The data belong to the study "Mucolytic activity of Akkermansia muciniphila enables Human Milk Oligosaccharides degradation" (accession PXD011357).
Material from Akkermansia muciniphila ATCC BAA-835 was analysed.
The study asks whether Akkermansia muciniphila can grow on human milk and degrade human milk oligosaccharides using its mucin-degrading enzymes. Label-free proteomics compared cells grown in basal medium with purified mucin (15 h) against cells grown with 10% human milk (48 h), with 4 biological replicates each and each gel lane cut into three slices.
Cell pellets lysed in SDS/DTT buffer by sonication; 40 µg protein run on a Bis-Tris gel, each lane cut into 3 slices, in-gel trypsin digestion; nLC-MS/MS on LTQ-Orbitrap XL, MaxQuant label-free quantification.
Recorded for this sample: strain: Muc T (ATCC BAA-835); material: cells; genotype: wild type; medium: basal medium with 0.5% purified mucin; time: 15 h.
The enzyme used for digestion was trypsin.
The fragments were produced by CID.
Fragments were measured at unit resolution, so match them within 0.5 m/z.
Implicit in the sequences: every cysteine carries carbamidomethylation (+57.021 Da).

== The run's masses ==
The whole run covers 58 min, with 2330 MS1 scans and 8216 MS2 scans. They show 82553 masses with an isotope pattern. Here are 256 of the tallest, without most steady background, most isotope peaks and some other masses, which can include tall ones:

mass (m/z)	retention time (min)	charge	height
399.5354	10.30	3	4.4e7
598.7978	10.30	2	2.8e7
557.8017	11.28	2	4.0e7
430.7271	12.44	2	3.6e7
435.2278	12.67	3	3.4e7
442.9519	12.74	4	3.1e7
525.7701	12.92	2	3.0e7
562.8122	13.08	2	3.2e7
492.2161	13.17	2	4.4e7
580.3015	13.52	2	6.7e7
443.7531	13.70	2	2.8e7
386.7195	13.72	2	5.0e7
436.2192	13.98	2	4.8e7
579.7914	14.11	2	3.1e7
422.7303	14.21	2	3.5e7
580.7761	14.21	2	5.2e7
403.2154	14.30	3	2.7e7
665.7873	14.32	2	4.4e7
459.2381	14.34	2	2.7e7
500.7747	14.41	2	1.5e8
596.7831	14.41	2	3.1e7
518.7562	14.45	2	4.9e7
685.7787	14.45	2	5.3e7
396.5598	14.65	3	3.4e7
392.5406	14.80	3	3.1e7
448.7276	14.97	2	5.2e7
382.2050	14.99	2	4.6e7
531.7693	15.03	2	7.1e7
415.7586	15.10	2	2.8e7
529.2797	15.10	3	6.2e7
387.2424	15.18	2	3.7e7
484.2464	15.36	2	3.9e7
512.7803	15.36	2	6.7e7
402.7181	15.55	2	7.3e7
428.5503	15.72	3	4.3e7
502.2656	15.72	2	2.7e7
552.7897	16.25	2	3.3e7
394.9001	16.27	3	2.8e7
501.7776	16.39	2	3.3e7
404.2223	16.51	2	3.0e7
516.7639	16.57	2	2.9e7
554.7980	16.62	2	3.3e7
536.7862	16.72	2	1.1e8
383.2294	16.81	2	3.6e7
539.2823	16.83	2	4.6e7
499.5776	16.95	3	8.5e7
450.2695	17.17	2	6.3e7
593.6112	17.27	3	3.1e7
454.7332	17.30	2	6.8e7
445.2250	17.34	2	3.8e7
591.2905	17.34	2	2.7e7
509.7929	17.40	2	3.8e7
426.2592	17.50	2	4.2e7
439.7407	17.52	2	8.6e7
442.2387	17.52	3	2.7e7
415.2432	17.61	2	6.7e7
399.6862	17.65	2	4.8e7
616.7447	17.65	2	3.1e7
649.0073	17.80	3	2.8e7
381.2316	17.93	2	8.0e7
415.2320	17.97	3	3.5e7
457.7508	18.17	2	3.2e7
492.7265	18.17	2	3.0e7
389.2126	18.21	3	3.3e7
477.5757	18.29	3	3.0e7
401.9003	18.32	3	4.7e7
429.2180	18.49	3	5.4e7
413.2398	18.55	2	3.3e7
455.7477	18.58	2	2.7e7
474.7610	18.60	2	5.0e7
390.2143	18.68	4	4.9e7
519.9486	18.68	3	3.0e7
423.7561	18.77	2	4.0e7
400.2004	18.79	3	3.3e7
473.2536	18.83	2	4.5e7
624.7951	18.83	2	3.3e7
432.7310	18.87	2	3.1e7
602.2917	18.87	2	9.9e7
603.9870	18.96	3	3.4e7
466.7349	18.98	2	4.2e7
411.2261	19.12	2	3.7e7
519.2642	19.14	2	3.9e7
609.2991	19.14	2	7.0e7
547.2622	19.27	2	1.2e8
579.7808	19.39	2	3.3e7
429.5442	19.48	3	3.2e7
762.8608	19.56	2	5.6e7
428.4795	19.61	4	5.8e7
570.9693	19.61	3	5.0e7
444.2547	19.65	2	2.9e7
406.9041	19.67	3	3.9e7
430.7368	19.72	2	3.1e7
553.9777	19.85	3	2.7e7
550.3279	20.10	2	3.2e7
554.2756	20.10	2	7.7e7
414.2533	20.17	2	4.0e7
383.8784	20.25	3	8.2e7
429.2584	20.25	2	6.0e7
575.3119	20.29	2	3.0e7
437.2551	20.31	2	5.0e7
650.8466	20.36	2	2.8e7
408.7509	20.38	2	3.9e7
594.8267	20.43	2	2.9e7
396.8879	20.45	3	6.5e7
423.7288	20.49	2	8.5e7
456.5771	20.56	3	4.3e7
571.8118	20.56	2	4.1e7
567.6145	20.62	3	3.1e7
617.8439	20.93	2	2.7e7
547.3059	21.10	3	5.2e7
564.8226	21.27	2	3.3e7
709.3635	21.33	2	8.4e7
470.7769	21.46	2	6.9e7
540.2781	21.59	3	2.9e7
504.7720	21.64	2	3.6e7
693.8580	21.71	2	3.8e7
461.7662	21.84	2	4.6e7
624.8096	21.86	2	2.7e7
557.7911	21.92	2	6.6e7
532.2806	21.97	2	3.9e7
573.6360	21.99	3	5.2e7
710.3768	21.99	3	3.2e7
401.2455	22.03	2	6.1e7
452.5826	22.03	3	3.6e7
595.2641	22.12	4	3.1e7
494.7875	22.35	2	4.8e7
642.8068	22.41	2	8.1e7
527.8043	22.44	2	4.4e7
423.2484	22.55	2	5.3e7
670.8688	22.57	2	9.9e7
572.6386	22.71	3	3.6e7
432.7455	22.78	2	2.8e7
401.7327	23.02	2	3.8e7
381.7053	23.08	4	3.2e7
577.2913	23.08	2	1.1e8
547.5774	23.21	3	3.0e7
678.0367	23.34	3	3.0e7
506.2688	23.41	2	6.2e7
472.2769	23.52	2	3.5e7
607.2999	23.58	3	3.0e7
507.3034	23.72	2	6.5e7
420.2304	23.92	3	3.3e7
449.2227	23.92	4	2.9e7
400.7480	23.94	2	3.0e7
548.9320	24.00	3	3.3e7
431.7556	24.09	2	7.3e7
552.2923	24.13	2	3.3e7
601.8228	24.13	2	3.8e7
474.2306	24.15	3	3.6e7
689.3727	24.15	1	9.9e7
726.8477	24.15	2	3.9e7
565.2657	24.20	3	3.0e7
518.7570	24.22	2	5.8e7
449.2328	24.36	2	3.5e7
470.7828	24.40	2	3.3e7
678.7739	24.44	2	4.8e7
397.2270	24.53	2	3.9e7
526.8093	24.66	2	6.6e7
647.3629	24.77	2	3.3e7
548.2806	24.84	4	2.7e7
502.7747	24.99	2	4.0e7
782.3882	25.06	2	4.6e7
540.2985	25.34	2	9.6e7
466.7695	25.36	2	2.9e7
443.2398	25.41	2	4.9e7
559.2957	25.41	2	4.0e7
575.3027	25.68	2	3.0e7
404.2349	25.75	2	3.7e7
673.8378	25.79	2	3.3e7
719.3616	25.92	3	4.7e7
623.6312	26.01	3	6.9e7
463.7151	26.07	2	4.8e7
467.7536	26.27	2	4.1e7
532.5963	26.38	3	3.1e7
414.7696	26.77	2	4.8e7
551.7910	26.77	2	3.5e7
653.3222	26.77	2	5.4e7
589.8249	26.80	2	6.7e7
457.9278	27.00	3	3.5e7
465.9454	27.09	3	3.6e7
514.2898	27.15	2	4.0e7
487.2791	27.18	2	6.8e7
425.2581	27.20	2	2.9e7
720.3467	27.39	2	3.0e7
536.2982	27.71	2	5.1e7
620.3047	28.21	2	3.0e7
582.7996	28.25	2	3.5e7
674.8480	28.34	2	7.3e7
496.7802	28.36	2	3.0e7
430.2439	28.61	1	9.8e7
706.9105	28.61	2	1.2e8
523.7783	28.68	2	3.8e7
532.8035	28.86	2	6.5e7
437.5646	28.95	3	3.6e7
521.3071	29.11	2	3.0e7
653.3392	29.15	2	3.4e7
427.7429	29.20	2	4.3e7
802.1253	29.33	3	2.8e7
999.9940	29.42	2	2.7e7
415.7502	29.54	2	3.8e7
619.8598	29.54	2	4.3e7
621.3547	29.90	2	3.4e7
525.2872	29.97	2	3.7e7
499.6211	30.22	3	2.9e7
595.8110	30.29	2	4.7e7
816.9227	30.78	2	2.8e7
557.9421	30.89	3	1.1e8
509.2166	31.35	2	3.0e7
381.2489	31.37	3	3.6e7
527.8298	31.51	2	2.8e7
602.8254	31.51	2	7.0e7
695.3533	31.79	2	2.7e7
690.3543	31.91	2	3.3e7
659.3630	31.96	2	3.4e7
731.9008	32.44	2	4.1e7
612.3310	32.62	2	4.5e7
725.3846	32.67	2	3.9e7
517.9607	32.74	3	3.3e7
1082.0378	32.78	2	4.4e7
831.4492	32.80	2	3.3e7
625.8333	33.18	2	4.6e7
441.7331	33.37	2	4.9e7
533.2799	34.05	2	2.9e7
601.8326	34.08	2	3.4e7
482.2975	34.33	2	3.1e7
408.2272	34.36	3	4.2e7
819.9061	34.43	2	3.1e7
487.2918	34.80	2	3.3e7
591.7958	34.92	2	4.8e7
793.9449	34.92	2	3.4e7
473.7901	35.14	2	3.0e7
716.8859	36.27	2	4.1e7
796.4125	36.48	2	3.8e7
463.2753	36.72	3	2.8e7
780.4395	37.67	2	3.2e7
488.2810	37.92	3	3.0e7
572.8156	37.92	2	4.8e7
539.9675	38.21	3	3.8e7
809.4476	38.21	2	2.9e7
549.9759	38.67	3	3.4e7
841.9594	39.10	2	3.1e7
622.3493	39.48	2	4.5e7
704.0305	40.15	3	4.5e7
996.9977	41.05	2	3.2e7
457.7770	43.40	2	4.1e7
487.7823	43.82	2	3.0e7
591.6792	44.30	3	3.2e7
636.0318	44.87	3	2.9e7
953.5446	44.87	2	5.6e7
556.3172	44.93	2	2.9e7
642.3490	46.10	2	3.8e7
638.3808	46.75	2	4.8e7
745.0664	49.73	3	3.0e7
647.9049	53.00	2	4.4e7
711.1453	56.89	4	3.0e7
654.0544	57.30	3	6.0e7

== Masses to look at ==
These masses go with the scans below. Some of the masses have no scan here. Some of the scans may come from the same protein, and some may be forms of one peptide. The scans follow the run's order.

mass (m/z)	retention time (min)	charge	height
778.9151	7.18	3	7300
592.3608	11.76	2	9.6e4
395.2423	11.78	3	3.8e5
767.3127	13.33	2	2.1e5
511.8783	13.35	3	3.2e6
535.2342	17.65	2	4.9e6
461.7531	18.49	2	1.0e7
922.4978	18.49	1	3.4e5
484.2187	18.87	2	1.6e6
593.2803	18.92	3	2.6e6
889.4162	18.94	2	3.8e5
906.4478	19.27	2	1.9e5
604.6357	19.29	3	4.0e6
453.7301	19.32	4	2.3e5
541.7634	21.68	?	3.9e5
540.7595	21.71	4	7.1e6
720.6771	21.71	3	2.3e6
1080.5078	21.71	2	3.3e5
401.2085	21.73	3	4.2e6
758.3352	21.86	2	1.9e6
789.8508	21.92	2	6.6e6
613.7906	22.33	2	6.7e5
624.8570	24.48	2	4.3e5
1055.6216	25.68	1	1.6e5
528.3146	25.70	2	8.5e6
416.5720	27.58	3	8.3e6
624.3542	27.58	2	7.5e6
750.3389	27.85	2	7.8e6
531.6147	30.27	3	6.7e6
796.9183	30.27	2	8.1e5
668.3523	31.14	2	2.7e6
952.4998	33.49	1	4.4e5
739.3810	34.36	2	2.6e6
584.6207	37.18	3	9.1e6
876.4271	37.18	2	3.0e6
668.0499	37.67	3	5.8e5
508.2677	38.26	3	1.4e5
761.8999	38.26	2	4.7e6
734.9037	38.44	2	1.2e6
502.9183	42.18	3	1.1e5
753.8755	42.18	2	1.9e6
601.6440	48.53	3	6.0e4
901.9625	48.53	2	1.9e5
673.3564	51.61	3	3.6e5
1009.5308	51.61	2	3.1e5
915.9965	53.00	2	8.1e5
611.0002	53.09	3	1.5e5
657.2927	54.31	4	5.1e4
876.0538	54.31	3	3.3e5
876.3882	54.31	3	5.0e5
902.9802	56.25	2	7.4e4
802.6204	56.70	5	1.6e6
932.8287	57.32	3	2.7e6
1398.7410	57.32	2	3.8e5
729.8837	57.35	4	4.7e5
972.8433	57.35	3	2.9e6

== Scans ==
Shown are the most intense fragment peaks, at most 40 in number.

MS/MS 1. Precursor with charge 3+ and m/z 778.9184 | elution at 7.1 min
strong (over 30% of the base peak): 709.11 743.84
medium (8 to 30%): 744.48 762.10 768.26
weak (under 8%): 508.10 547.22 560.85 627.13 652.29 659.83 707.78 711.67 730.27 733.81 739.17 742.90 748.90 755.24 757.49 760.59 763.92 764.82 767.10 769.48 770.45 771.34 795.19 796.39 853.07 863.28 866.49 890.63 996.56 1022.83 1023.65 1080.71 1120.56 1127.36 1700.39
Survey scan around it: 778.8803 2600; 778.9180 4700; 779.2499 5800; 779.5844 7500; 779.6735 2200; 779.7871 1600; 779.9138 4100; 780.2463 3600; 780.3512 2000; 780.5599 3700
Ranking: no peptide assigned

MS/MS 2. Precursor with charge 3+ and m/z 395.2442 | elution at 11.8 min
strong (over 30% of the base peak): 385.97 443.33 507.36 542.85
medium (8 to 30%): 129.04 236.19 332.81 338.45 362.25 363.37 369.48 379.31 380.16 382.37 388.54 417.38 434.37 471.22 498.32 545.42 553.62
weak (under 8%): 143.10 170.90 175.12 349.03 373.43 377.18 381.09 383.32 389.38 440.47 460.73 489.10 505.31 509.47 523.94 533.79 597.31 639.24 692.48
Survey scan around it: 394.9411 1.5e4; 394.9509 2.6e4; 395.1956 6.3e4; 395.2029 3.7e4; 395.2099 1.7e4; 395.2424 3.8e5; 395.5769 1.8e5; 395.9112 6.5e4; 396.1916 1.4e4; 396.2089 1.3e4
Ranking:
1. VAKPGSVKLER (confidence 0.99)
Protein: Anthranilate synthase (Amuc_1531, B2ULG5)
Peak labels:
143.10 → a(2)
175.12 → y(1)
379.31 → b(4)-NH3
385.97 → y(7)-H2O^2
417.38 → y(3)
434.37 → y(8)-H2O^2
443.33 → y(8)^2
498.32 → y(9)-H2O^2
505.31 → b(10)^2
507.36 → y(9)^2
542.85 → y(10)^2
545.42 → y(4)

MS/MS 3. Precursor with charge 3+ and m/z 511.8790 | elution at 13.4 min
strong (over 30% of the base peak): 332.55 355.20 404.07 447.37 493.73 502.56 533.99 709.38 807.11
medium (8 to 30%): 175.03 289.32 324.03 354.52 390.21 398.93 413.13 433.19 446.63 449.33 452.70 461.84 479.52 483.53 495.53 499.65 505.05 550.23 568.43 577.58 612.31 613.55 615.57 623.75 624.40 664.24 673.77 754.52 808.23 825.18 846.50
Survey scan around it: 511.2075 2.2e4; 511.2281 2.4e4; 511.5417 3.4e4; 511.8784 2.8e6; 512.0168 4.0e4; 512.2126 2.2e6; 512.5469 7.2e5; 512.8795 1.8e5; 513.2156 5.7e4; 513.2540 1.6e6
Ranking:
1. ESVHDPCPYCGGR (confidence 0.99)
Protein: Ribonuclease G (Amuc_0541, B2UP09)
Peak labels:
175.03 → y(1)
289.32 → y(3)
355.20 → y(6)^2
413.13 → b(7)^2
449.33 → y(4)
452.70 → b(8)-H2O^2
461.84 → b(8)^2
550.23 → b(5)-H2O
568.43 → b(5)
612.31 → y(5)
709.38 → y(6)
825.18 → b(7)

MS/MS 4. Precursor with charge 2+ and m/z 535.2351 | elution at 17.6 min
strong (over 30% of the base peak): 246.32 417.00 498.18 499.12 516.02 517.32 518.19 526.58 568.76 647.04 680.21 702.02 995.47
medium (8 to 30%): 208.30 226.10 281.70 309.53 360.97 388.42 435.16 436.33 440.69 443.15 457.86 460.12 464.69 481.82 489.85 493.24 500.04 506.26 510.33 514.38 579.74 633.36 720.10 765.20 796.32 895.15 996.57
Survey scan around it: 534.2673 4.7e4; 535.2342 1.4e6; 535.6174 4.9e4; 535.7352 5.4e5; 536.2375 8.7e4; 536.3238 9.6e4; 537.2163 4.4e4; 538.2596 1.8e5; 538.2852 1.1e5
Ranking: unknown

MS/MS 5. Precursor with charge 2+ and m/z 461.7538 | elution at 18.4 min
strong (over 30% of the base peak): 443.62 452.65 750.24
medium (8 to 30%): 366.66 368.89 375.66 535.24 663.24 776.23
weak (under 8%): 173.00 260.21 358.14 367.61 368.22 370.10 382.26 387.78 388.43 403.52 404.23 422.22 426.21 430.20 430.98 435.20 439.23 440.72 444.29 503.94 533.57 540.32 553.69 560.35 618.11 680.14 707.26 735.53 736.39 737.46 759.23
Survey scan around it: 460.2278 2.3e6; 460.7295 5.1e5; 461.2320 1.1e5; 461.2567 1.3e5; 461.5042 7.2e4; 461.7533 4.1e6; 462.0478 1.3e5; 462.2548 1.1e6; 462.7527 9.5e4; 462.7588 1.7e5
Ranking:
1. ATSQFQIK (confidence 0.99)
Protein: Capsular exopolysaccharide family (Amuc_1413, B2UKW3)
Peak labels:
173.00 → b(2)
366.66 → y(6)-H2O^2
375.66 → y(6)^2
426.21 → y(7)^2
452.65 → precursor-H2O^2
535.24 → y(4) or b(5)
663.24 → b(6) or y(5)
750.24 → y(6)
759.23 → b(7)-NH3
776.23 → b(7)

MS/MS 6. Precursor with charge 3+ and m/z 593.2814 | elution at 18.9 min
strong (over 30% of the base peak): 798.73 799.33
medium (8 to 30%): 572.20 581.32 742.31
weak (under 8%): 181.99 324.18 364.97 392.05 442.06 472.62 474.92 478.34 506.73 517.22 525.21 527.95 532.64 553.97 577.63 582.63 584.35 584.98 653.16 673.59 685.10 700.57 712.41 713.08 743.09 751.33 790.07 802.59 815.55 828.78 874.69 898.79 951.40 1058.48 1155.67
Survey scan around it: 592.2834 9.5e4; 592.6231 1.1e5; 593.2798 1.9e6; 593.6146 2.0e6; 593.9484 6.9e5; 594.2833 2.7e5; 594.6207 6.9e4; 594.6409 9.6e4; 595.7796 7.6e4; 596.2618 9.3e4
Ranking:
1. AKELAATQSHDSEDLY (confidence 0.90)
Protein: Capsular exopolysaccharide family (Amuc_1413, B2UKW3)
Peak labels:
584.35 → b(6)
742.31 → b(14)^2
798.73 → b(15)^2

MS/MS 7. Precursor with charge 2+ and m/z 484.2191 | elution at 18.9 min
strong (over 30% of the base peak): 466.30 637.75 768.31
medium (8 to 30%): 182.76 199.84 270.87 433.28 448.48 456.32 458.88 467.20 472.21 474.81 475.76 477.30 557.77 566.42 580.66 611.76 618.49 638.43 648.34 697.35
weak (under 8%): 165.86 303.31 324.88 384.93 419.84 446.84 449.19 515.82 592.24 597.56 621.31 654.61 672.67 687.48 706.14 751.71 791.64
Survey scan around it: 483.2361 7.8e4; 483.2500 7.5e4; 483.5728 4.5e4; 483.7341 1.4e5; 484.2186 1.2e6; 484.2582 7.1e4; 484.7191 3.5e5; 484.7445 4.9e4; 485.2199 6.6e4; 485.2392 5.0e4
Ranking:
1. AQAMDFER (confidence 0.95)
Protein: Capsular exopolysaccharide family (Amuc_1413, B2UKW3)
Peak labels:
199.84 → b(2)
433.28 → y(3)-H2O
566.42 → y(4)
697.35 → y(5)
768.31 → y(6)

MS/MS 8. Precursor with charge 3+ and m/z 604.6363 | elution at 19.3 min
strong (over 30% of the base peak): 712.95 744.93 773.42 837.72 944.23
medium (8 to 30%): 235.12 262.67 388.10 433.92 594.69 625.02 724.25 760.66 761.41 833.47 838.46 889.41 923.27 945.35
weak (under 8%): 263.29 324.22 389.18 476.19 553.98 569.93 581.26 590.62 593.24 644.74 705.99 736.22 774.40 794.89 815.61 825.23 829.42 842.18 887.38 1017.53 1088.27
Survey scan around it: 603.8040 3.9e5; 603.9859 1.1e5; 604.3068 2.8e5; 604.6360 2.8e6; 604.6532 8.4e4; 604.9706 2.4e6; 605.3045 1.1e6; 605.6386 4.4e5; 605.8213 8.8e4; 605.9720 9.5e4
Ranking:
1. HWEATVAQKEEDLQK (confidence 0.99)
Protein: Capsular exopolysaccharide family (Amuc_1413, B2UKW3)
Peak labels:
262.67 → b(4)^2
324.22 → b(2)
388.10 → y(3)
389.18 → y(3) iso1
590.62 → b(10)^2
594.69 → y(10)^2
625.02 → b(5)
644.74 → y(11)^2
712.95 → b(12)^2
724.25 → b(6)
744.93 → y(13)^2
760.66 → b(13)-H2O^2 or b(13)-NH3^2
761.41 → y(6)
833.47 → b(14)^2
837.72 → y(14)^2
889.41 → y(7)
923.27 → b(8)
1017.53 → y(8)
1088.27 → y(9)

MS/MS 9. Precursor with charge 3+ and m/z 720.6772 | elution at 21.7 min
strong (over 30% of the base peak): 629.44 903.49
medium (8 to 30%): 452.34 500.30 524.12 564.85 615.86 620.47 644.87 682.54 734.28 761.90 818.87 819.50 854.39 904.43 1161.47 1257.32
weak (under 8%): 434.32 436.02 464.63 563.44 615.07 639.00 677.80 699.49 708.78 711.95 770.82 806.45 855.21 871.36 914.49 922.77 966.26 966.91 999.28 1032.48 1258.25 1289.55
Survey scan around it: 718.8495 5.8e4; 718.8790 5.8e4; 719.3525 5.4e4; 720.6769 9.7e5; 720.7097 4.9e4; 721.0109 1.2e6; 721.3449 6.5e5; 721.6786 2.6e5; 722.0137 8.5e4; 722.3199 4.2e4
Ranking:
1. DLSHAPLHGAEEPSVGEVCR (confidence 0.99)
Protein: Anthranilate synthase (Amuc_1531, B2ULG5)
Peak labels:
434.32 → y(3)
452.34 → y(8)^2 or b(13)^3
464.63 → b(9)^2
500.30 → b(10)^2
524.12 → b(5)
564.85 → b(11)^2
615.86 → y(17)^3
620.47 → b(12)-H2O^2 or y(5)
629.44 → b(12)^2
644.87 → y(18)^3
677.80 → b(13)^2
682.54 → y(19)^3
734.28 → b(7)
806.45 → y(7)
818.87 → y(15)^2
854.39 → y(16)^2
871.36 → b(8)
903.49 → y(8)
904.43 → y(8) iso1
922.77 → y(17)^2
999.28 → b(10)
1032.48 → y(9)
1161.47 → y(10)
1257.32 → b(12)
1258.25 → b(12) iso1
1289.55 → y(12)

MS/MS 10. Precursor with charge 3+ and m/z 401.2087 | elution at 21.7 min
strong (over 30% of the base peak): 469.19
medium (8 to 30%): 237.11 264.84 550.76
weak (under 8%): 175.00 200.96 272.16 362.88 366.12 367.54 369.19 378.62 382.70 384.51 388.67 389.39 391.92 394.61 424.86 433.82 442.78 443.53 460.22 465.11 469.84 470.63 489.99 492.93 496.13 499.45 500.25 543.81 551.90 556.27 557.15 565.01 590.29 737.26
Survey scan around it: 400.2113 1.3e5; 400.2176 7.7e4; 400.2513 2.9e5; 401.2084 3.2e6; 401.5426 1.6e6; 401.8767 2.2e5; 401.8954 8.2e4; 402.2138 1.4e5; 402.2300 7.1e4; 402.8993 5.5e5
Ranking:
1. TYAEFSDKLK (confidence 0.99)
Protein: Capsular exopolysaccharide family (Amuc_1413, B2UKW3)
Peak labels:
237.11 → a(2)
264.84 → b(2)
369.19 → y(6)^2
424.86 → y(7)-H2O^2
460.22 → y(8)-H2O^2
469.19 → y(8)^2
550.76 → y(9)^2
737.26 → y(6)

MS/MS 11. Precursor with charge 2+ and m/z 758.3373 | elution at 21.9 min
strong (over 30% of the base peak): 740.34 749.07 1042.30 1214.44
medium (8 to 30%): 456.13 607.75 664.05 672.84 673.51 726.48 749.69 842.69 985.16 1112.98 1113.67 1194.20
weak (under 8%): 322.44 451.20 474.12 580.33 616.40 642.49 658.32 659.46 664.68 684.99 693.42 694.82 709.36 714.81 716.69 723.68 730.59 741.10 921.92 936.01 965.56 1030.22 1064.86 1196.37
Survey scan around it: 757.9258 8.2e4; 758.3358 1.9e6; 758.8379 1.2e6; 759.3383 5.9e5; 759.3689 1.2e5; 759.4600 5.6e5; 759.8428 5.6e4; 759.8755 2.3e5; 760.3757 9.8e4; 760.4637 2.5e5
Ranking:
1. STLTAGM[+15.9949]EEEEFR (confidence 0.99)
Protein: Capsular exopolysaccharide family (Amuc_1413, B2UKW3)
Peak labels:
451.20 → y(3)
456.13 → b(5)-H2O
474.12 → b(5)
580.33 → y(4)
607.75 → y(10)^2
664.05 → y(11)^2
709.36 → y(5)
714.81 → y(12)^2
749.07 → precursor-H2O^2
985.16 → y(7)
1042.30 → y(8)
1194.20 → b(11)
1196.37 → y(10)-H2O
1214.44 → y(10)

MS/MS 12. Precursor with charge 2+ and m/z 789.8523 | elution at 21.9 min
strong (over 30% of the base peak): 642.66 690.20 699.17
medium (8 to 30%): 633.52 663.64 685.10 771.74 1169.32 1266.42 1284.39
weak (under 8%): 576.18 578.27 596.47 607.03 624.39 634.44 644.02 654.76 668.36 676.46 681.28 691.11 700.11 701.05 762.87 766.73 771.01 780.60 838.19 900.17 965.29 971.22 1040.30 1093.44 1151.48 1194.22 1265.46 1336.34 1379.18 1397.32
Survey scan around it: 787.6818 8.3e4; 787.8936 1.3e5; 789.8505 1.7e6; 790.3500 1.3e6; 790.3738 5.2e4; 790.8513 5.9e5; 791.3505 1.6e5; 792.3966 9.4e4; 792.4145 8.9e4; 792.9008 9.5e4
Ranking:
1. ELAATQSHDSEDLY (confidence 0.99)
Protein: Capsular exopolysaccharide family (Amuc_1413, B2UKW3)
Peak labels:
633.52 → y(11)^2 or b(12)-H2O^2
642.66 → b(12)^2
690.20 → b(13)-H2O^2
699.17 → b(13)^2
701.05 → b(7)
780.60 → precursor-H2O^2
838.19 → b(8)
965.29 → y(8)
1040.30 → b(10)
1151.48 → b(11)-H2O
1169.32 → b(11)
1194.22 → y(10)
1265.46 → y(11)
1266.42 → b(12)-H2O
1284.39 → b(12)
1336.34 → y(12)

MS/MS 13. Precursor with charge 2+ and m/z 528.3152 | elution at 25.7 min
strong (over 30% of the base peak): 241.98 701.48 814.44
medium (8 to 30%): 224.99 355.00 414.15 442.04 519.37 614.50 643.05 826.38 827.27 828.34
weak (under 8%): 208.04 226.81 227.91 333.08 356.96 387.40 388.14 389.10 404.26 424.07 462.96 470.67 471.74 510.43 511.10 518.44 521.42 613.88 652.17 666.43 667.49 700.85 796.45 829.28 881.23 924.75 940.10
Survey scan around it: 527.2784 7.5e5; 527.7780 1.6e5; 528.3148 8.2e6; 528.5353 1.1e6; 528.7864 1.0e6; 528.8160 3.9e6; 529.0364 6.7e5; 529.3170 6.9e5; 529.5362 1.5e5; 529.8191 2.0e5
Ranking:
1. LQLSPIAGTR (confidence 0.99)
Protein: Anthranilate synthase (Amuc_1531, B2ULG5)
Peak labels:
224.99 → b(2)-NH3
241.98 → b(2)
333.08 → y(3)
355.00 → b(3)
404.26 → y(4)
414.15 → a(4)
424.07 → b(4)-H2O
442.04 → b(4)
471.74 → y(9)^2
511.10 → a(5)
519.37 → precursor-H2O^2
652.17 → b(6)
701.48 → y(7)
796.45 → y(8)-H2O
814.44 → y(8)
881.23 → b(9)

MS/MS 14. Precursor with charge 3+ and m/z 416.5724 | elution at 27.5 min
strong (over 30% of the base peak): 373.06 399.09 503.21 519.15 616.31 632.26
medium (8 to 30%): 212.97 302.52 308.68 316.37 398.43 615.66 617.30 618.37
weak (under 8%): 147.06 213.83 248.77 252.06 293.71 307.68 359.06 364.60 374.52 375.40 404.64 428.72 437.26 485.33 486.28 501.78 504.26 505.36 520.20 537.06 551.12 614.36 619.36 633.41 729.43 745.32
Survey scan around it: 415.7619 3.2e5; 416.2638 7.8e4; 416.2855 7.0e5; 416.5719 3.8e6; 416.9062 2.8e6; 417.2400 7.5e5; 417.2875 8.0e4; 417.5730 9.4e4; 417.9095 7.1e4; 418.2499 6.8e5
Ranking:
1. KFNELLQEVK (confidence 0.99)
Protein: Capsular exopolysaccharide family (Amuc_1413, B2UKW3)
Peak labels:
147.06 → y(1)
252.06 → y(4)^2
308.68 → y(5)^2
316.37 → b(5)^2
373.06 → b(6)^2
437.26 → b(7)^2
501.78 → b(8)^2
503.21 → y(4)
504.26 → y(4) iso1
519.15 → b(4)
520.20 → b(4) iso1
616.31 → y(5)
617.30 → y(5) iso1
632.26 → b(5)
633.41 → b(5) iso1
729.43 → y(6)
745.32 → b(6)

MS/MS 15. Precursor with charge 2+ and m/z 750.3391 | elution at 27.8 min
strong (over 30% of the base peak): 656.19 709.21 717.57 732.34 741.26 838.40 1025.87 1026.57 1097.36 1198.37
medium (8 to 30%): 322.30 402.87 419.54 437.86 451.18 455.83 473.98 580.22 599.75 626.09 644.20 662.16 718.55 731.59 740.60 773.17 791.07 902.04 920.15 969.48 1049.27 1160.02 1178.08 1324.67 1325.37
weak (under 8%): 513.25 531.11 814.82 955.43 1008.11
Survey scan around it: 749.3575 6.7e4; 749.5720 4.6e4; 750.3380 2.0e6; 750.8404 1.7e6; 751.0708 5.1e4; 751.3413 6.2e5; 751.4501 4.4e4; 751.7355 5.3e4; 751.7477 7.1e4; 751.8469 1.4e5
Against scan 11, this peptide measures about 16.00 Da lighter. Shared peaks include that scan's b(5), y(3), y(4) and y(5). Moved by the same mass, divided by the ion's charge: that scan's y(7) to 969.48, y(8) to 1026.57, y(10) to 1198.37, y(10)^2 to 599.75, y(11)^2 to 656.19.
Ranking:
1. STLTAGMEEEEFR (confidence 0.99)
Protein: Capsular exopolysaccharide family (Amuc_1413, B2UKW3)
Peak labels:
322.30 → y(2)
419.54 → y(6)^2
451.18 → y(3)
473.98 → b(5)
513.25 → b(6)-H2O
531.11 → b(6)
580.22 → y(4)
599.75 → y(10)^2
644.20 → b(7)-H2O
656.19 → y(11)^2
662.16 → b(7)
709.21 → y(5)
741.26 → precursor-H2O^2
773.17 → b(8)-H2O
791.07 → b(8)
838.40 → y(6)
920.15 → b(9)
969.48 → y(7)
1008.11 → y(8)-H2O
1026.57 → y(8)
1049.27 → b(10)
1097.36 → y(9)
1198.37 → y(10)
1325.37 → b(12)

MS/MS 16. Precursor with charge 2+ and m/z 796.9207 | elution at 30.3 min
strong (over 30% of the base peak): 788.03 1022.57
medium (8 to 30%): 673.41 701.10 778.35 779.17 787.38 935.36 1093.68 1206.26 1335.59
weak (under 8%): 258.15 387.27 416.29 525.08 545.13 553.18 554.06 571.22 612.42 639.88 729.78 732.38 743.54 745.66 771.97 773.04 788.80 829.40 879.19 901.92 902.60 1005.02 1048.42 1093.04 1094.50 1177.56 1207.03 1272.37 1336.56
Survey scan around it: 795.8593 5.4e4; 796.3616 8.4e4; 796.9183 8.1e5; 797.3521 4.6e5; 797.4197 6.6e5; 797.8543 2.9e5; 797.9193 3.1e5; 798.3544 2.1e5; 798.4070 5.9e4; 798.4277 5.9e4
Ranking:
1. EKELASYVQELQR (confidence 0.99)
Protein: Capsular exopolysaccharide family (Amuc_1413, B2UKW3)
Peak labels:
258.15 → b(2)
387.27 → b(3)
416.29 → y(3)
545.13 → y(4)
553.18 → b(5)-H2O
571.22 → b(5)
673.41 → y(5)
701.10 → b(12)-H2O^2
732.38 → y(12)^2
788.03 → precursor-H2O^2
902.60 → b(8)-H2O
935.36 → y(7)
1022.57 → y(8)
1048.42 → b(9)
1093.68 → y(9)
1094.50 → y(9) iso1
1177.56 → b(10)
1335.59 → y(11)
1336.56 → y(11) iso1

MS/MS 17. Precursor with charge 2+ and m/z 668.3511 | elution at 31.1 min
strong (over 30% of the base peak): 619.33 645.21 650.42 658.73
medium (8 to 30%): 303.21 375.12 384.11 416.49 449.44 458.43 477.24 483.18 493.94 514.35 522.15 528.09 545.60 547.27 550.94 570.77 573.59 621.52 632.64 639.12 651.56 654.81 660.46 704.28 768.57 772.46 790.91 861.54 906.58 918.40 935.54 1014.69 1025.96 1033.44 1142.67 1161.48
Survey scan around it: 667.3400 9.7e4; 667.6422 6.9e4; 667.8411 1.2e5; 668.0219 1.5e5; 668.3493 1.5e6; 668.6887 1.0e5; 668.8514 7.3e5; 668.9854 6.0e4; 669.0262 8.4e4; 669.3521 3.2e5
Ranking:
1. ELASYVQELQR (confidence 0.99)
Protein: Capsular exopolysaccharide family (Amuc_1413, B2UKW3)
Peak labels:
303.21 → y(2)
416.49 → y(3)
645.21 → b(6)-H2O
772.46 → y(6)
935.54 → y(7)
1033.44 → b(9)
1161.48 → b(10)

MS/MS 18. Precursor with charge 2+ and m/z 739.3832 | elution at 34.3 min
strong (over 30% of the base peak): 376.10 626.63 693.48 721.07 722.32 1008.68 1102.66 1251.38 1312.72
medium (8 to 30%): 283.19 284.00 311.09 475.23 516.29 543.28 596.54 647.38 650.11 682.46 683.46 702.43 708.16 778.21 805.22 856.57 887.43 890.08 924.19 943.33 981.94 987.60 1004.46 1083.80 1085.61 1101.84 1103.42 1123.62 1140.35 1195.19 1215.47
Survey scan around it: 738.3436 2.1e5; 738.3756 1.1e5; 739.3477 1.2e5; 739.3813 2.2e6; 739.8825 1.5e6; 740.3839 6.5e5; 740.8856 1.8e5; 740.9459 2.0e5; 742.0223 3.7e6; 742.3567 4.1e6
Ranking: no peptide assigned

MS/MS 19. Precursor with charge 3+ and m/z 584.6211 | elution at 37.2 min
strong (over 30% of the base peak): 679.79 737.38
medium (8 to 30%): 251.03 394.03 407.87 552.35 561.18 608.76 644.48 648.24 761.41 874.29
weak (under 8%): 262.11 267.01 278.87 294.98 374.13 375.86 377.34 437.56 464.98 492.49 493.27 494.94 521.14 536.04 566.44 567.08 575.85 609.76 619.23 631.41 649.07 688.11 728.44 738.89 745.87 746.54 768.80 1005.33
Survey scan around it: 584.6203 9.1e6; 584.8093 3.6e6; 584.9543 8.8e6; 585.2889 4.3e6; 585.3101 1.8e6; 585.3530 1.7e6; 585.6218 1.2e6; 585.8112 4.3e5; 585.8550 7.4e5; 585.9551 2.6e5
Ranking:
1. DYDAALDQLKELDSR (confidence 0.99)
Protein: Capsular exopolysaccharide family (Amuc_1413, B2UKW3)
Peak labels:
251.03 → a(2)
262.11 → y(2)
278.87 → b(2)
394.03 → b(3)
437.56 → b(8)-H2O^2
464.98 → b(4)
536.04 → b(5)
552.35 → y(9)^2
567.08 → b(10)^2
608.76 → y(10)^2
619.23 → y(5)
644.48 → y(11)^2
679.79 → y(12)^2
737.38 → y(13)^2
745.87 → b(13)^2
874.29 → b(8)-H2O
1005.33 → b(9)

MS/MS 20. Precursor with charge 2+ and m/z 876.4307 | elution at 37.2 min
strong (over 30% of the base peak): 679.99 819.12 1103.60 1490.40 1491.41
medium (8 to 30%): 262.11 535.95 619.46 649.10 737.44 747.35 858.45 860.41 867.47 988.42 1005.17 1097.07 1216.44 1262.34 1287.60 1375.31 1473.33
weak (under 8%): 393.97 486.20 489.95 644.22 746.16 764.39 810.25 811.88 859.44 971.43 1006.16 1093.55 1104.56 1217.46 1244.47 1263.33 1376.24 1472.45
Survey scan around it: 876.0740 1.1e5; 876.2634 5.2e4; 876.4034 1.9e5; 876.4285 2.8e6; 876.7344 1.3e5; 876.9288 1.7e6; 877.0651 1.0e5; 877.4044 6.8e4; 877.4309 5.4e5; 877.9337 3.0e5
The same neutral mass as scan 19, at another charge and at about the same time. The peaks in common include that scan's b(3), b(5), b(9), y(2), y(5), y(11)^2, y(12)^2 and y(13)^2.
Ranking:
1. DYDAALDQLKELDSR (confidence 0.99)
Protein: Capsular exopolysaccharide family (Amuc_1413, B2UKW3)
Peak labels:
262.11 → y(2)
393.97 → b(3)
489.95 → y(4)
535.95 → b(5)
619.46 → y(5)
644.22 → y(11)^2
649.10 → b(6)
679.99 → y(12)^2
737.44 → y(13)^2
746.16 → b(7)-H2O
747.35 → y(6)
764.39 → b(7)
819.12 → y(14)^2
860.41 → y(7)
867.47 → precursor-H2O^2
971.43 → y(8)-NH3
988.42 → y(8)
1005.17 → b(9)
1006.16 → b(9) iso1
1103.60 → y(9)
1104.56 → y(9) iso1
1216.44 → y(10)
1217.46 → y(10) iso1
1244.47 → b(11)-H2O
1262.34 → b(11)
1263.33 → b(11) iso1
1287.60 → y(11)
1375.31 → b(12)
1376.24 → b(12) iso1
1472.45 → b(13)-H2O
1473.33 → y(13) or b(13)-NH3
1490.40 → b(13)
1491.41 → b(13) iso1

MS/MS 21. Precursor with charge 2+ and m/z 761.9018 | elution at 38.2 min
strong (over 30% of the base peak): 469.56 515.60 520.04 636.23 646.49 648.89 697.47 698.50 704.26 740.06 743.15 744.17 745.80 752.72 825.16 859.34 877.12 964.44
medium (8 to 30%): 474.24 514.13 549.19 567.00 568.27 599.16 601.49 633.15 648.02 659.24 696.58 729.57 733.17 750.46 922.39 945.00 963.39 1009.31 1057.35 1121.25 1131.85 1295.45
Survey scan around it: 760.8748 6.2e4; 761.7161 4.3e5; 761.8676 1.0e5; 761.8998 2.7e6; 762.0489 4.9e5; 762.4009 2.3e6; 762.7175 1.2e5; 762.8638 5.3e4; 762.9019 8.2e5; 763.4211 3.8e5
Ranking:
1. LIAESSYLPTSWR (confidence 0.90)
Protein: Capsular exopolysaccharide family (Amuc_1413, B2UKW3)
Peak labels:
514.13 → b(5)
549.19 → y(4)
646.49 → y(5)
648.89 → y(11)^2
752.72 → precursor-H2O^2
859.34 → b(8)-H2O
877.12 → b(8)
922.39 → y(7)
1009.31 → y(8)
1057.35 → b(10)-H2O

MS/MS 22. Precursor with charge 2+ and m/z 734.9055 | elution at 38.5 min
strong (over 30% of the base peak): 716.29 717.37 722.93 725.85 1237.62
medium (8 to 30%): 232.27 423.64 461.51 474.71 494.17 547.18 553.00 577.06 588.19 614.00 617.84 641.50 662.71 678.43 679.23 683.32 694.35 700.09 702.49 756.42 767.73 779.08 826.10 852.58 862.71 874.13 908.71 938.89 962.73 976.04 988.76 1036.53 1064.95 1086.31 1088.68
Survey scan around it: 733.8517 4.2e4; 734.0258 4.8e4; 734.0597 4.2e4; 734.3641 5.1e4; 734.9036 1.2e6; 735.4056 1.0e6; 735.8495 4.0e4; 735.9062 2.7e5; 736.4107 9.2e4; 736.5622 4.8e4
Ranking:
1. IPGLLLESAEVDGR (confidence 0.90)
Protein: Anthranilate synthase (Amuc_1531, B2ULG5)
Peak labels:
232.27 → y(2)
678.43 → y(13)^2
725.85 → precursor-H2O^2
862.71 → y(8)
1088.68 → y(10)
1237.62 → b(12)

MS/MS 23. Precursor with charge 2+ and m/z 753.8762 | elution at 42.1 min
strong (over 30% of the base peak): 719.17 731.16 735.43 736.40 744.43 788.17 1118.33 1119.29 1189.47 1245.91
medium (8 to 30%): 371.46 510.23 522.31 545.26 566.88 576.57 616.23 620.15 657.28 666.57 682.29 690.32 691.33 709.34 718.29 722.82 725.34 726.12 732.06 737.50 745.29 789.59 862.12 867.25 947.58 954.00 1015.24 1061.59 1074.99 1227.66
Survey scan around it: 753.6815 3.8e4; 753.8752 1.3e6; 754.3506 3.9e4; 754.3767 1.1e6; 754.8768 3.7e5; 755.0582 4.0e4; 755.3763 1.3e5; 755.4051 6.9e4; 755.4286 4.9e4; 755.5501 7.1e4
Ranking:
1. GPYAGCIGWLGLDK (confidence 0.99)
Protein: Anthranilate synthase (Amuc_1531, B2ULG5)
Peak labels:
522.31 → y(9)-H2O^2
545.26 → y(5)
719.17 → b(7)
725.34 → y(13)^2
731.16 → y(6)
732.06 → y(6) iso1
744.43 → precursor-H2O^2
788.17 → y(7)
1061.59 → y(9)
1118.33 → y(10)
1119.29 → y(10) iso1
1189.47 → y(11)

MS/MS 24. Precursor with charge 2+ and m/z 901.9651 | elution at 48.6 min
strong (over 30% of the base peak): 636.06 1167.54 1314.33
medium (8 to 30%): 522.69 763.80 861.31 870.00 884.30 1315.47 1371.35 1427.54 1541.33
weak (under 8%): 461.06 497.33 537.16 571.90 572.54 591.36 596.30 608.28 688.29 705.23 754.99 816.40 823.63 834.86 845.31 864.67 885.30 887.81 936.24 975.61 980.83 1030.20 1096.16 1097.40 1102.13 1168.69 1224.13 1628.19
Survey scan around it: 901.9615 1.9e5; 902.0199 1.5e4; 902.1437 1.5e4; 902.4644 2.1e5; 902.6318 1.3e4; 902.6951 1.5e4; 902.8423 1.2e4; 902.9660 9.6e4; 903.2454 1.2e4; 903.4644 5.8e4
Ranking:
1. YLVLM[+15.9949]PFTDQFGISR (confidence 0.99)
Protein: Ribonuclease G (Amuc_0541, B2UP09)
Peak labels:
461.06 → a(4)
636.06 → b(5)
763.80 → y(13)^2
1096.16 → b(9)
1167.54 → y(10)
1168.69 → y(10) iso1
1224.13 → b(10)
1314.33 → y(11)
1315.47 → y(11) iso1
1371.35 → b(11)
1427.54 → y(12)
1541.33 → b(13)

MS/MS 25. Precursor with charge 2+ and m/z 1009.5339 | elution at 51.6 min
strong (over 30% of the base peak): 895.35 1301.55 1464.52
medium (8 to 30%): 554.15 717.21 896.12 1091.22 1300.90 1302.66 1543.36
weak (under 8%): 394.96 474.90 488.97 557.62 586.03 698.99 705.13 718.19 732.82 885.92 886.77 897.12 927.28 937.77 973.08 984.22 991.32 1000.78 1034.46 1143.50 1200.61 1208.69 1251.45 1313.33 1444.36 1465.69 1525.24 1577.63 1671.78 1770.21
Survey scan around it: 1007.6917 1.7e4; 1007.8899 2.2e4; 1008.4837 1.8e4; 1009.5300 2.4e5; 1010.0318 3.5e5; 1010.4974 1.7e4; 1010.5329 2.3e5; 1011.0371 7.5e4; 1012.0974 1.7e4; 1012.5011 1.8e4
Ranking:
1. DIPDIYPIGSEIMVQVTK (confidence 0.99)
Protein: Ribonuclease G (Amuc_0541, B2UP09)
Peak labels:
474.90 → y(4)
554.15 → b(5)
698.99 → b(6)-H2O
705.13 → y(6)
717.21 → b(6)
718.19 → b(6) iso1
732.82 → y(13)^2
895.35 → y(16)^2
927.28 → b(8)
984.22 → b(9)
1034.46 → y(9)
1091.22 → y(10)
1200.61 → b(11)
1301.55 → y(12)
1302.66 → y(12) iso1
1313.33 → b(12)
1444.36 → b(13)
1464.52 → y(13)
1465.69 → y(13) iso1
1543.36 → b(14)
1577.63 → y(14)
1671.78 → b(15)

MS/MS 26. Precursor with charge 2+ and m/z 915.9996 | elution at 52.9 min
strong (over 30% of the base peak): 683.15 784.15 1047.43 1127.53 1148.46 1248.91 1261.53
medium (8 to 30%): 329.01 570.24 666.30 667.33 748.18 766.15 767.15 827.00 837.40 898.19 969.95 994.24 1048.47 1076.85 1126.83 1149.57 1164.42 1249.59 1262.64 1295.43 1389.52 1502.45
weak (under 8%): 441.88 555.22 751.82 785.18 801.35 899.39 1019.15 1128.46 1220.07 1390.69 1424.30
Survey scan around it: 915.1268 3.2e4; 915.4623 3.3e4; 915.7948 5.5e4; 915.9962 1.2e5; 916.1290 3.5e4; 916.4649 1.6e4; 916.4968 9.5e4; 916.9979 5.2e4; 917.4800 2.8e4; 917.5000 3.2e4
Ranking:
1. TQVLQITPIGLMEMTR (confidence 0.99)
Protein: Ribonuclease G (Amuc_0541, B2UP09)
Peak labels:
329.01 → b(3)
570.24 → b(5)
666.30 → b(6)-NH3
683.15 → b(6)
751.82 → y(13)^2
766.15 → b(7)-H2O
767.15 → b(7)-NH3
784.15 → b(7)
785.18 → b(7) iso1
801.35 → y(14)^2
837.40 → y(7)
994.24 → b(9)
1047.43 → y(9)
1048.47 → y(9) iso1
1148.46 → y(10)
1149.57 → y(10) iso1
1164.42 → b(11)
1261.53 → y(11)
1262.64 → y(11) iso1
1295.43 → b(12)
1389.52 → y(12)
1390.69 → y(12) iso1
1502.45 → y(13)

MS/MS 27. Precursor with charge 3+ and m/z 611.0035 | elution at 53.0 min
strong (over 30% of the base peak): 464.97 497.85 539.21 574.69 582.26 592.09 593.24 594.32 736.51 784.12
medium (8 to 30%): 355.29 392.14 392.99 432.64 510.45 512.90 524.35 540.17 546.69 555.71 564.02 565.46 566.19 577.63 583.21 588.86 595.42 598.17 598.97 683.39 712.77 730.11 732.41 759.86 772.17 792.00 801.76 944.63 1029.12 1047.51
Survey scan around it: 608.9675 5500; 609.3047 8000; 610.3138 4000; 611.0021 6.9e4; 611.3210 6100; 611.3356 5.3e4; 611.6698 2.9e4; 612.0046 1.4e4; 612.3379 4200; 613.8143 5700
Same neutral mass as scan 26, at another charge and at about the same time. Shared peaks include scan 26's b(6), y(9) and y(14)^2.
Ranking:
1. TQVLQITPIGLMEMTR (confidence 0.60)
Protein: Ribonuclease G (Amuc_0541, B2UP09), if the peptide is right
Peak labels:
497.85 → b(9)^2
524.35 → y(9)^2
574.69 → y(10)^2
683.39 → b(6)
712.77 → b(13)^2
801.76 → y(14)^2
1047.51 → y(9)

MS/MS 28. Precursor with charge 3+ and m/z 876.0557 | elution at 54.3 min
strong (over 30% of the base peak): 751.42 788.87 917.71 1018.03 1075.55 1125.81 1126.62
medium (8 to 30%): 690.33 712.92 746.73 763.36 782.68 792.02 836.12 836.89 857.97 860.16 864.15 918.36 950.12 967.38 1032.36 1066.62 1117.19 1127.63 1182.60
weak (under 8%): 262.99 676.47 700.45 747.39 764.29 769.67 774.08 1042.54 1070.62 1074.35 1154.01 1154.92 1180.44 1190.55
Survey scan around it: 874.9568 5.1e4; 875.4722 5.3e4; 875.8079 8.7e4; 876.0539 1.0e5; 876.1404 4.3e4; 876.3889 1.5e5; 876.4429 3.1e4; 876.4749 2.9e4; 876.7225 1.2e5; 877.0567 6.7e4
Ranking:
1. DFLTDTVDNIICDNAETTEHM[+15.9949]R (confidence 0.90)
Protein: Ribonuclease G (Amuc_0541, B2UP09)
Peak labels:
262.99 → b(2)
690.33 → y(11)^2
746.73 → y(12)^2
751.42 → y(19)^3
788.87 → y(20)^3
860.16 → y(14)^2
917.71 → y(15)^2
967.38 → y(16)^2
1018.03 → y(17)^2
1066.62 → y(18)-H2O^2
1075.55 → y(18)^2
1117.19 → y(19)-H2O^2
1125.81 → y(19)^2
1182.60 → y(20)^2

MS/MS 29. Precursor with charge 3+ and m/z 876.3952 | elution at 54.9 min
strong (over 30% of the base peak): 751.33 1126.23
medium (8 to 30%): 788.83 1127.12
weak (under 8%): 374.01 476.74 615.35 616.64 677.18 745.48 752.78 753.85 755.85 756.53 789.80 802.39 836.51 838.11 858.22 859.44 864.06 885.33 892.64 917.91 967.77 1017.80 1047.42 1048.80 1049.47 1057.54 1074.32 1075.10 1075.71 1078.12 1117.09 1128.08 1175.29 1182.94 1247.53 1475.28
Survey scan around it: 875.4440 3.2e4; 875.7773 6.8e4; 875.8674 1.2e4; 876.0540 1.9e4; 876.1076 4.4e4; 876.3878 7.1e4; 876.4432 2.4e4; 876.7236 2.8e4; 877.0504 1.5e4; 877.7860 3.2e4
Ranking:
1. DFLTDTVDNIICDNAETTEHM[+15.9949]R via the M+1 peak (confidence 0.85)
2. DFLTDTVDNIICDNAETTEH[+15.9949]MR via the M+1 peak (confidence 0.05)
The peaks do not settle the modification site.
Protein: Ribonuclease G (Amuc_0541, B2UP09)
Peak labels, assuming the first:
751.33 → y(19)^3
752.78 → b(13)-H2O^2
788.83 → y(20)^3
917.91 → y(15)^2
1017.80 → y(17)^2
1126.23 → y(19)^2
1182.94 → y(20)^2

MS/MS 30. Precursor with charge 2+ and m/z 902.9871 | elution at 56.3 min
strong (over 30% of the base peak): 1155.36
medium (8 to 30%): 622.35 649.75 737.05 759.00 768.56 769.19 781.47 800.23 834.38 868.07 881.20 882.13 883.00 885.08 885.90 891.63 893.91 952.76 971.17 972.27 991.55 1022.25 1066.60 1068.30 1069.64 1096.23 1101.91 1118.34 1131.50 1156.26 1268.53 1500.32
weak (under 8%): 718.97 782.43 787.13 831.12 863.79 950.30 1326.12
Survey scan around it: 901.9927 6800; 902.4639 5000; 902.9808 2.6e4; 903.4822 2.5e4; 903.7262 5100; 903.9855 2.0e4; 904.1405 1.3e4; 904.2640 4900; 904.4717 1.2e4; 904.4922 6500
Ranking:
1. ELFFISYAPFIATSAK (confidence 0.90)
Protein: GTPase Der (der, B2UMV5)
Peak labels:
737.05 → b(6) or y(7)
834.38 → y(8)
882.13 → b(7)-H2O
893.91 → precursor-H2O^2
971.17 → b(8)
972.27 → b(8) iso1
1068.30 → y(10) or b(9)
1155.36 → y(11)
1156.26 → y(11) iso1
1268.53 → y(12)

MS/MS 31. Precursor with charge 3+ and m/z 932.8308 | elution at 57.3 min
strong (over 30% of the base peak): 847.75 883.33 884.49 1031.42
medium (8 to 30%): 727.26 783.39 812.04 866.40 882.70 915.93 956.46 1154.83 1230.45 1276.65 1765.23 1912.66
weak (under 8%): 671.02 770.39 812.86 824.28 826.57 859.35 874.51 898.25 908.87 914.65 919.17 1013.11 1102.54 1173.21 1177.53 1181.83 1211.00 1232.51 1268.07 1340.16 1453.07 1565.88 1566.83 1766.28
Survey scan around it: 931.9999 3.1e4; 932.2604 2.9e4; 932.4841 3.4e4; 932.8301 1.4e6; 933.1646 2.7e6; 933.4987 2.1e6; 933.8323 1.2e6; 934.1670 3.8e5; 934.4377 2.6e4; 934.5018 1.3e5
Ranking:
1. VTAQVNDGLDVLDILGAAFPAGTVSGAPK (confidence 0.90)
Protein: Anthranilate synthase (Amuc_1531, B2ULG5)
Peak labels:
727.26 → b(14)^2
812.04 → b(16)^2
847.75 → b(17)^2
866.40 → y(10)-H2O
874.51 → b(18)-H2O^2
883.33 → b(18)^2
898.25 → b(9)
1031.42 → y(11)
1102.54 → y(12)
1230.45 → y(14)
1232.51 → b(26)-H2O^2
1268.07 → b(27)-H2O^2
1340.16 → y(28)-H2O^2
1912.66 → b(19)

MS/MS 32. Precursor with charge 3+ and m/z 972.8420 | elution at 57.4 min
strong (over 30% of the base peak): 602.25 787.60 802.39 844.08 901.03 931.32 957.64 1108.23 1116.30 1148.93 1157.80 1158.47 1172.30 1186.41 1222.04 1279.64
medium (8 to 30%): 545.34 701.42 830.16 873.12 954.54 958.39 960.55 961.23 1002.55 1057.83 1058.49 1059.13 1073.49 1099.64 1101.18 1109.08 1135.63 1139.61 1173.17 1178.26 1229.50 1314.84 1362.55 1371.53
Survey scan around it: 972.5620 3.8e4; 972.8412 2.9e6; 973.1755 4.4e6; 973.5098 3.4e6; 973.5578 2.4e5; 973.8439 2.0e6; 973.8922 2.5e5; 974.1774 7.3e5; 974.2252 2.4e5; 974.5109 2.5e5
Ranking:
1. LPDDKLLDYVISSDLLNAETVGADALR (confidence 0.90)
Protein: Capsular exopolysaccharide family (Amuc_1413, B2UKW3)
Peak labels:
545.34 → y(5)
602.25 → y(6)
701.42 → y(7)
787.60 → b(14)^2
802.39 → y(8)
873.12 → y(17)^2
901.03 → b(16)^2
931.32 → y(9)
958.39 → b(17)^2
1002.55 → y(10)
1057.83 → b(19)^2
1073.49 → b(9)
1099.64 → b(20)-H2O^2 or y(11)-NH3
1116.30 → y(11)
1157.80 → b(21)^2
1186.41 → b(22)^2
1222.04 → b(23)^2
1229.50 → y(12)
1279.64 → b(24)^2
1362.55 → b(26)-H2O^2
1371.53 → b(26)^2

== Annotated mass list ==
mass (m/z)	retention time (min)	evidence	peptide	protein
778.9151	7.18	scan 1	unlabelled	-
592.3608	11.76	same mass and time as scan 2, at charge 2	VAKPGSVKLER	Anthranilate synthase (B2ULG5)
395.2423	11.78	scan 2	VAKPGSVKLER	Anthranilate synthase (B2ULG5)
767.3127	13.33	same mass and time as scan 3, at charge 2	ESVHDPCPYCGGR	Ribonuclease G (B2UP09)
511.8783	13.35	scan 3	ESVHDPCPYCGGR	Ribonuclease G (B2UP09)
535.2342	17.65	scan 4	unlabelled	-
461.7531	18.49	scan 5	ATSQFQIK	Capsular exopolysaccharide family (B2UKW3)
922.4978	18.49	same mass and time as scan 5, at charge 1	ATSQFQIK	Capsular exopolysaccharide family (B2UKW3)
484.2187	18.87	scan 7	AQAMDFER	Capsular exopolysaccharide family (B2UKW3)
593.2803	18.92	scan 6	AKELAATQSHDSEDLY	Capsular exopolysaccharide family (B2UKW3)
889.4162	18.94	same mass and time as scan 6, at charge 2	AKELAATQSHDSEDLY	Capsular exopolysaccharide family (B2UKW3)
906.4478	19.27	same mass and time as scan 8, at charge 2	HWEATVAQKEEDLQK	Capsular exopolysaccharide family (B2UKW3)
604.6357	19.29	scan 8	HWEATVAQKEEDLQK	Capsular exopolysaccharide family (B2UKW3)
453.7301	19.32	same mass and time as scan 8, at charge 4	HWEATVAQKEEDLQK	Capsular exopolysaccharide family (B2UKW3)
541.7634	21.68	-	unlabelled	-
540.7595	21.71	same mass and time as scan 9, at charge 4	DLSHAPLHGAEEPSVGEVCR	Anthranilate synthase (B2ULG5)
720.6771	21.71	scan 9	DLSHAPLHGAEEPSVGEVCR	Anthranilate synthase (B2ULG5)
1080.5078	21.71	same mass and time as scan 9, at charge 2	DLSHAPLHGAEEPSVGEVCR	Anthranilate synthase (B2ULG5)
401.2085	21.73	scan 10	TYAEFSDKLK	Capsular exopolysaccharide family (B2UKW3)
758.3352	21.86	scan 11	STLTAGM[+15.9949]EEEEFR	Capsular exopolysaccharide family (B2UKW3)
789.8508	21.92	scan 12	ELAATQSHDSEDLY	Capsular exopolysaccharide family (B2UKW3)
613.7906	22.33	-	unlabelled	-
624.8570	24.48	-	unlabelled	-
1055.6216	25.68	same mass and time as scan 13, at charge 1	LQLSPIAGTR	Anthranilate synthase (B2ULG5)
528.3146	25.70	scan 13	LQLSPIAGTR	Anthranilate synthase (B2ULG5)
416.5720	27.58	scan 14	KFNELLQEVK	Capsular exopolysaccharide family (B2UKW3)
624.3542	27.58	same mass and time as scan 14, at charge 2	KFNELLQEVK	Capsular exopolysaccharide family (B2UKW3)
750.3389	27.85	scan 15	STLTAGMEEEEFR	Capsular exopolysaccharide family (B2UKW3)
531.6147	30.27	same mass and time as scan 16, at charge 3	EKELASYVQELQR	Capsular exopolysaccharide family (B2UKW3)
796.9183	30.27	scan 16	EKELASYVQELQR	Capsular exopolysaccharide family (B2UKW3)
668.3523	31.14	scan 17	ELASYVQELQR	Capsular exopolysaccharide family (B2UKW3)
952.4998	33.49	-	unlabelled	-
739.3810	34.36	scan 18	unlabelled	-
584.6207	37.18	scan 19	DYDAALDQLKELDSR	Capsular exopolysaccharide family (B2UKW3)
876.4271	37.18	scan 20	DYDAALDQLKELDSR	Capsular exopolysaccharide family (B2UKW3)
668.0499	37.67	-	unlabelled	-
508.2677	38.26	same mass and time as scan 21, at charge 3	LIAESSYLPTSWR	Capsular exopolysaccharide family (B2UKW3)
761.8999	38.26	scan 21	LIAESSYLPTSWR	Capsular exopolysaccharide family (B2UKW3)
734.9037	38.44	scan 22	IPGLLLESAEVDGR	Anthranilate synthase (B2ULG5)
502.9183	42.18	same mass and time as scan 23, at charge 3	GPYAGCIGWLGLDK	Anthranilate synthase (B2ULG5)
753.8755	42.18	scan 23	GPYAGCIGWLGLDK	Anthranilate synthase (B2ULG5)
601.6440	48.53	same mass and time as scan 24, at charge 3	YLVLM[+15.9949]PFTDQFGISR	Ribonuclease G (B2UP09)
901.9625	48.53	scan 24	YLVLM[+15.9949]PFTDQFGISR	Ribonuclease G (B2UP09)
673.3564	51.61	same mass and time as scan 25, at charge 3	DIPDIYPIGSEIMVQVTK	Ribonuclease G (B2UP09)
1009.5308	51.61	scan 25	DIPDIYPIGSEIMVQVTK	Ribonuclease G (B2UP09)
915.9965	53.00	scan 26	TQVLQITPIGLMEMTR	Ribonuclease G (B2UP09)
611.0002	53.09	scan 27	TQVLQITPIGLMEMTR (uncertain)	Ribonuclease G (B2UP09), if the peptide is right
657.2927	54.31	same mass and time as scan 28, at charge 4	DFLTDTVDNIICDNAETTEHM[+15.9949]R	Ribonuclease G (B2UP09)
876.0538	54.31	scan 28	DFLTDTVDNIICDNAETTEHM[+15.9949]R	Ribonuclease G (B2UP09)
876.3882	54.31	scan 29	DFLTDTVDNIICDNAETTEHM[+15.9949]R via the M+1 peak (site uncertain)	Ribonuclease G (B2UP09)
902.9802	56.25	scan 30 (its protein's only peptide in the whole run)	ELFFISYAPFIATSAK	der (rests on one peptide)
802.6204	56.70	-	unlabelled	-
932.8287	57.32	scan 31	VTAQVNDGLDVLDILGAAFPAGTVSGAPK	Anthranilate synthase (B2ULG5)
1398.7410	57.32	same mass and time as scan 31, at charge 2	VTAQVNDGLDVLDILGAAFPAGTVSGAPK	Anthranilate synthase (B2ULG5)
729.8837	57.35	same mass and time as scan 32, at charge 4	LPDDKLLDYVISSDLLNAETVGADALR	Capsular exopolysaccharide family (B2UKW3)
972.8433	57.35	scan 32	LPDDKLLDYVISSDLLNAETVGADALR	Capsular exopolysaccharide family (B2UKW3)

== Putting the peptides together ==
- Scans 2, 9, 13, 22, 23 and 31: 6 peptides of Anthranilate synthase (Amuc_1531, B2ULG5). These scans cover residues 30-43, 167-186, 268-277, 317-327, 344-372 and 388-401 of its 463 residues.
- Scans 3, 24, 25, 26, 28 and 29: 5 peptides of Ribonuclease G (Amuc_0541, B2UP09). These scans cover residues 103-120, 140-154, 234-255, 387-402 and 411-423 of its 515 residues. Scan 27 may belong here too.
- Scans 5, 6, 7, 8, 10, 11, 12, 14, 15, 16, 17, 19, 20, 21 and 32: 13 peptides of Capsular exopolysaccharide family (Amuc_1413, B2UKW3). These scans cover residues 53-60, 200-212, 218-230, 234-241, 243-282, 284-293, 348-362, 376-390, 603-612 and 720-735 of its 735 residues.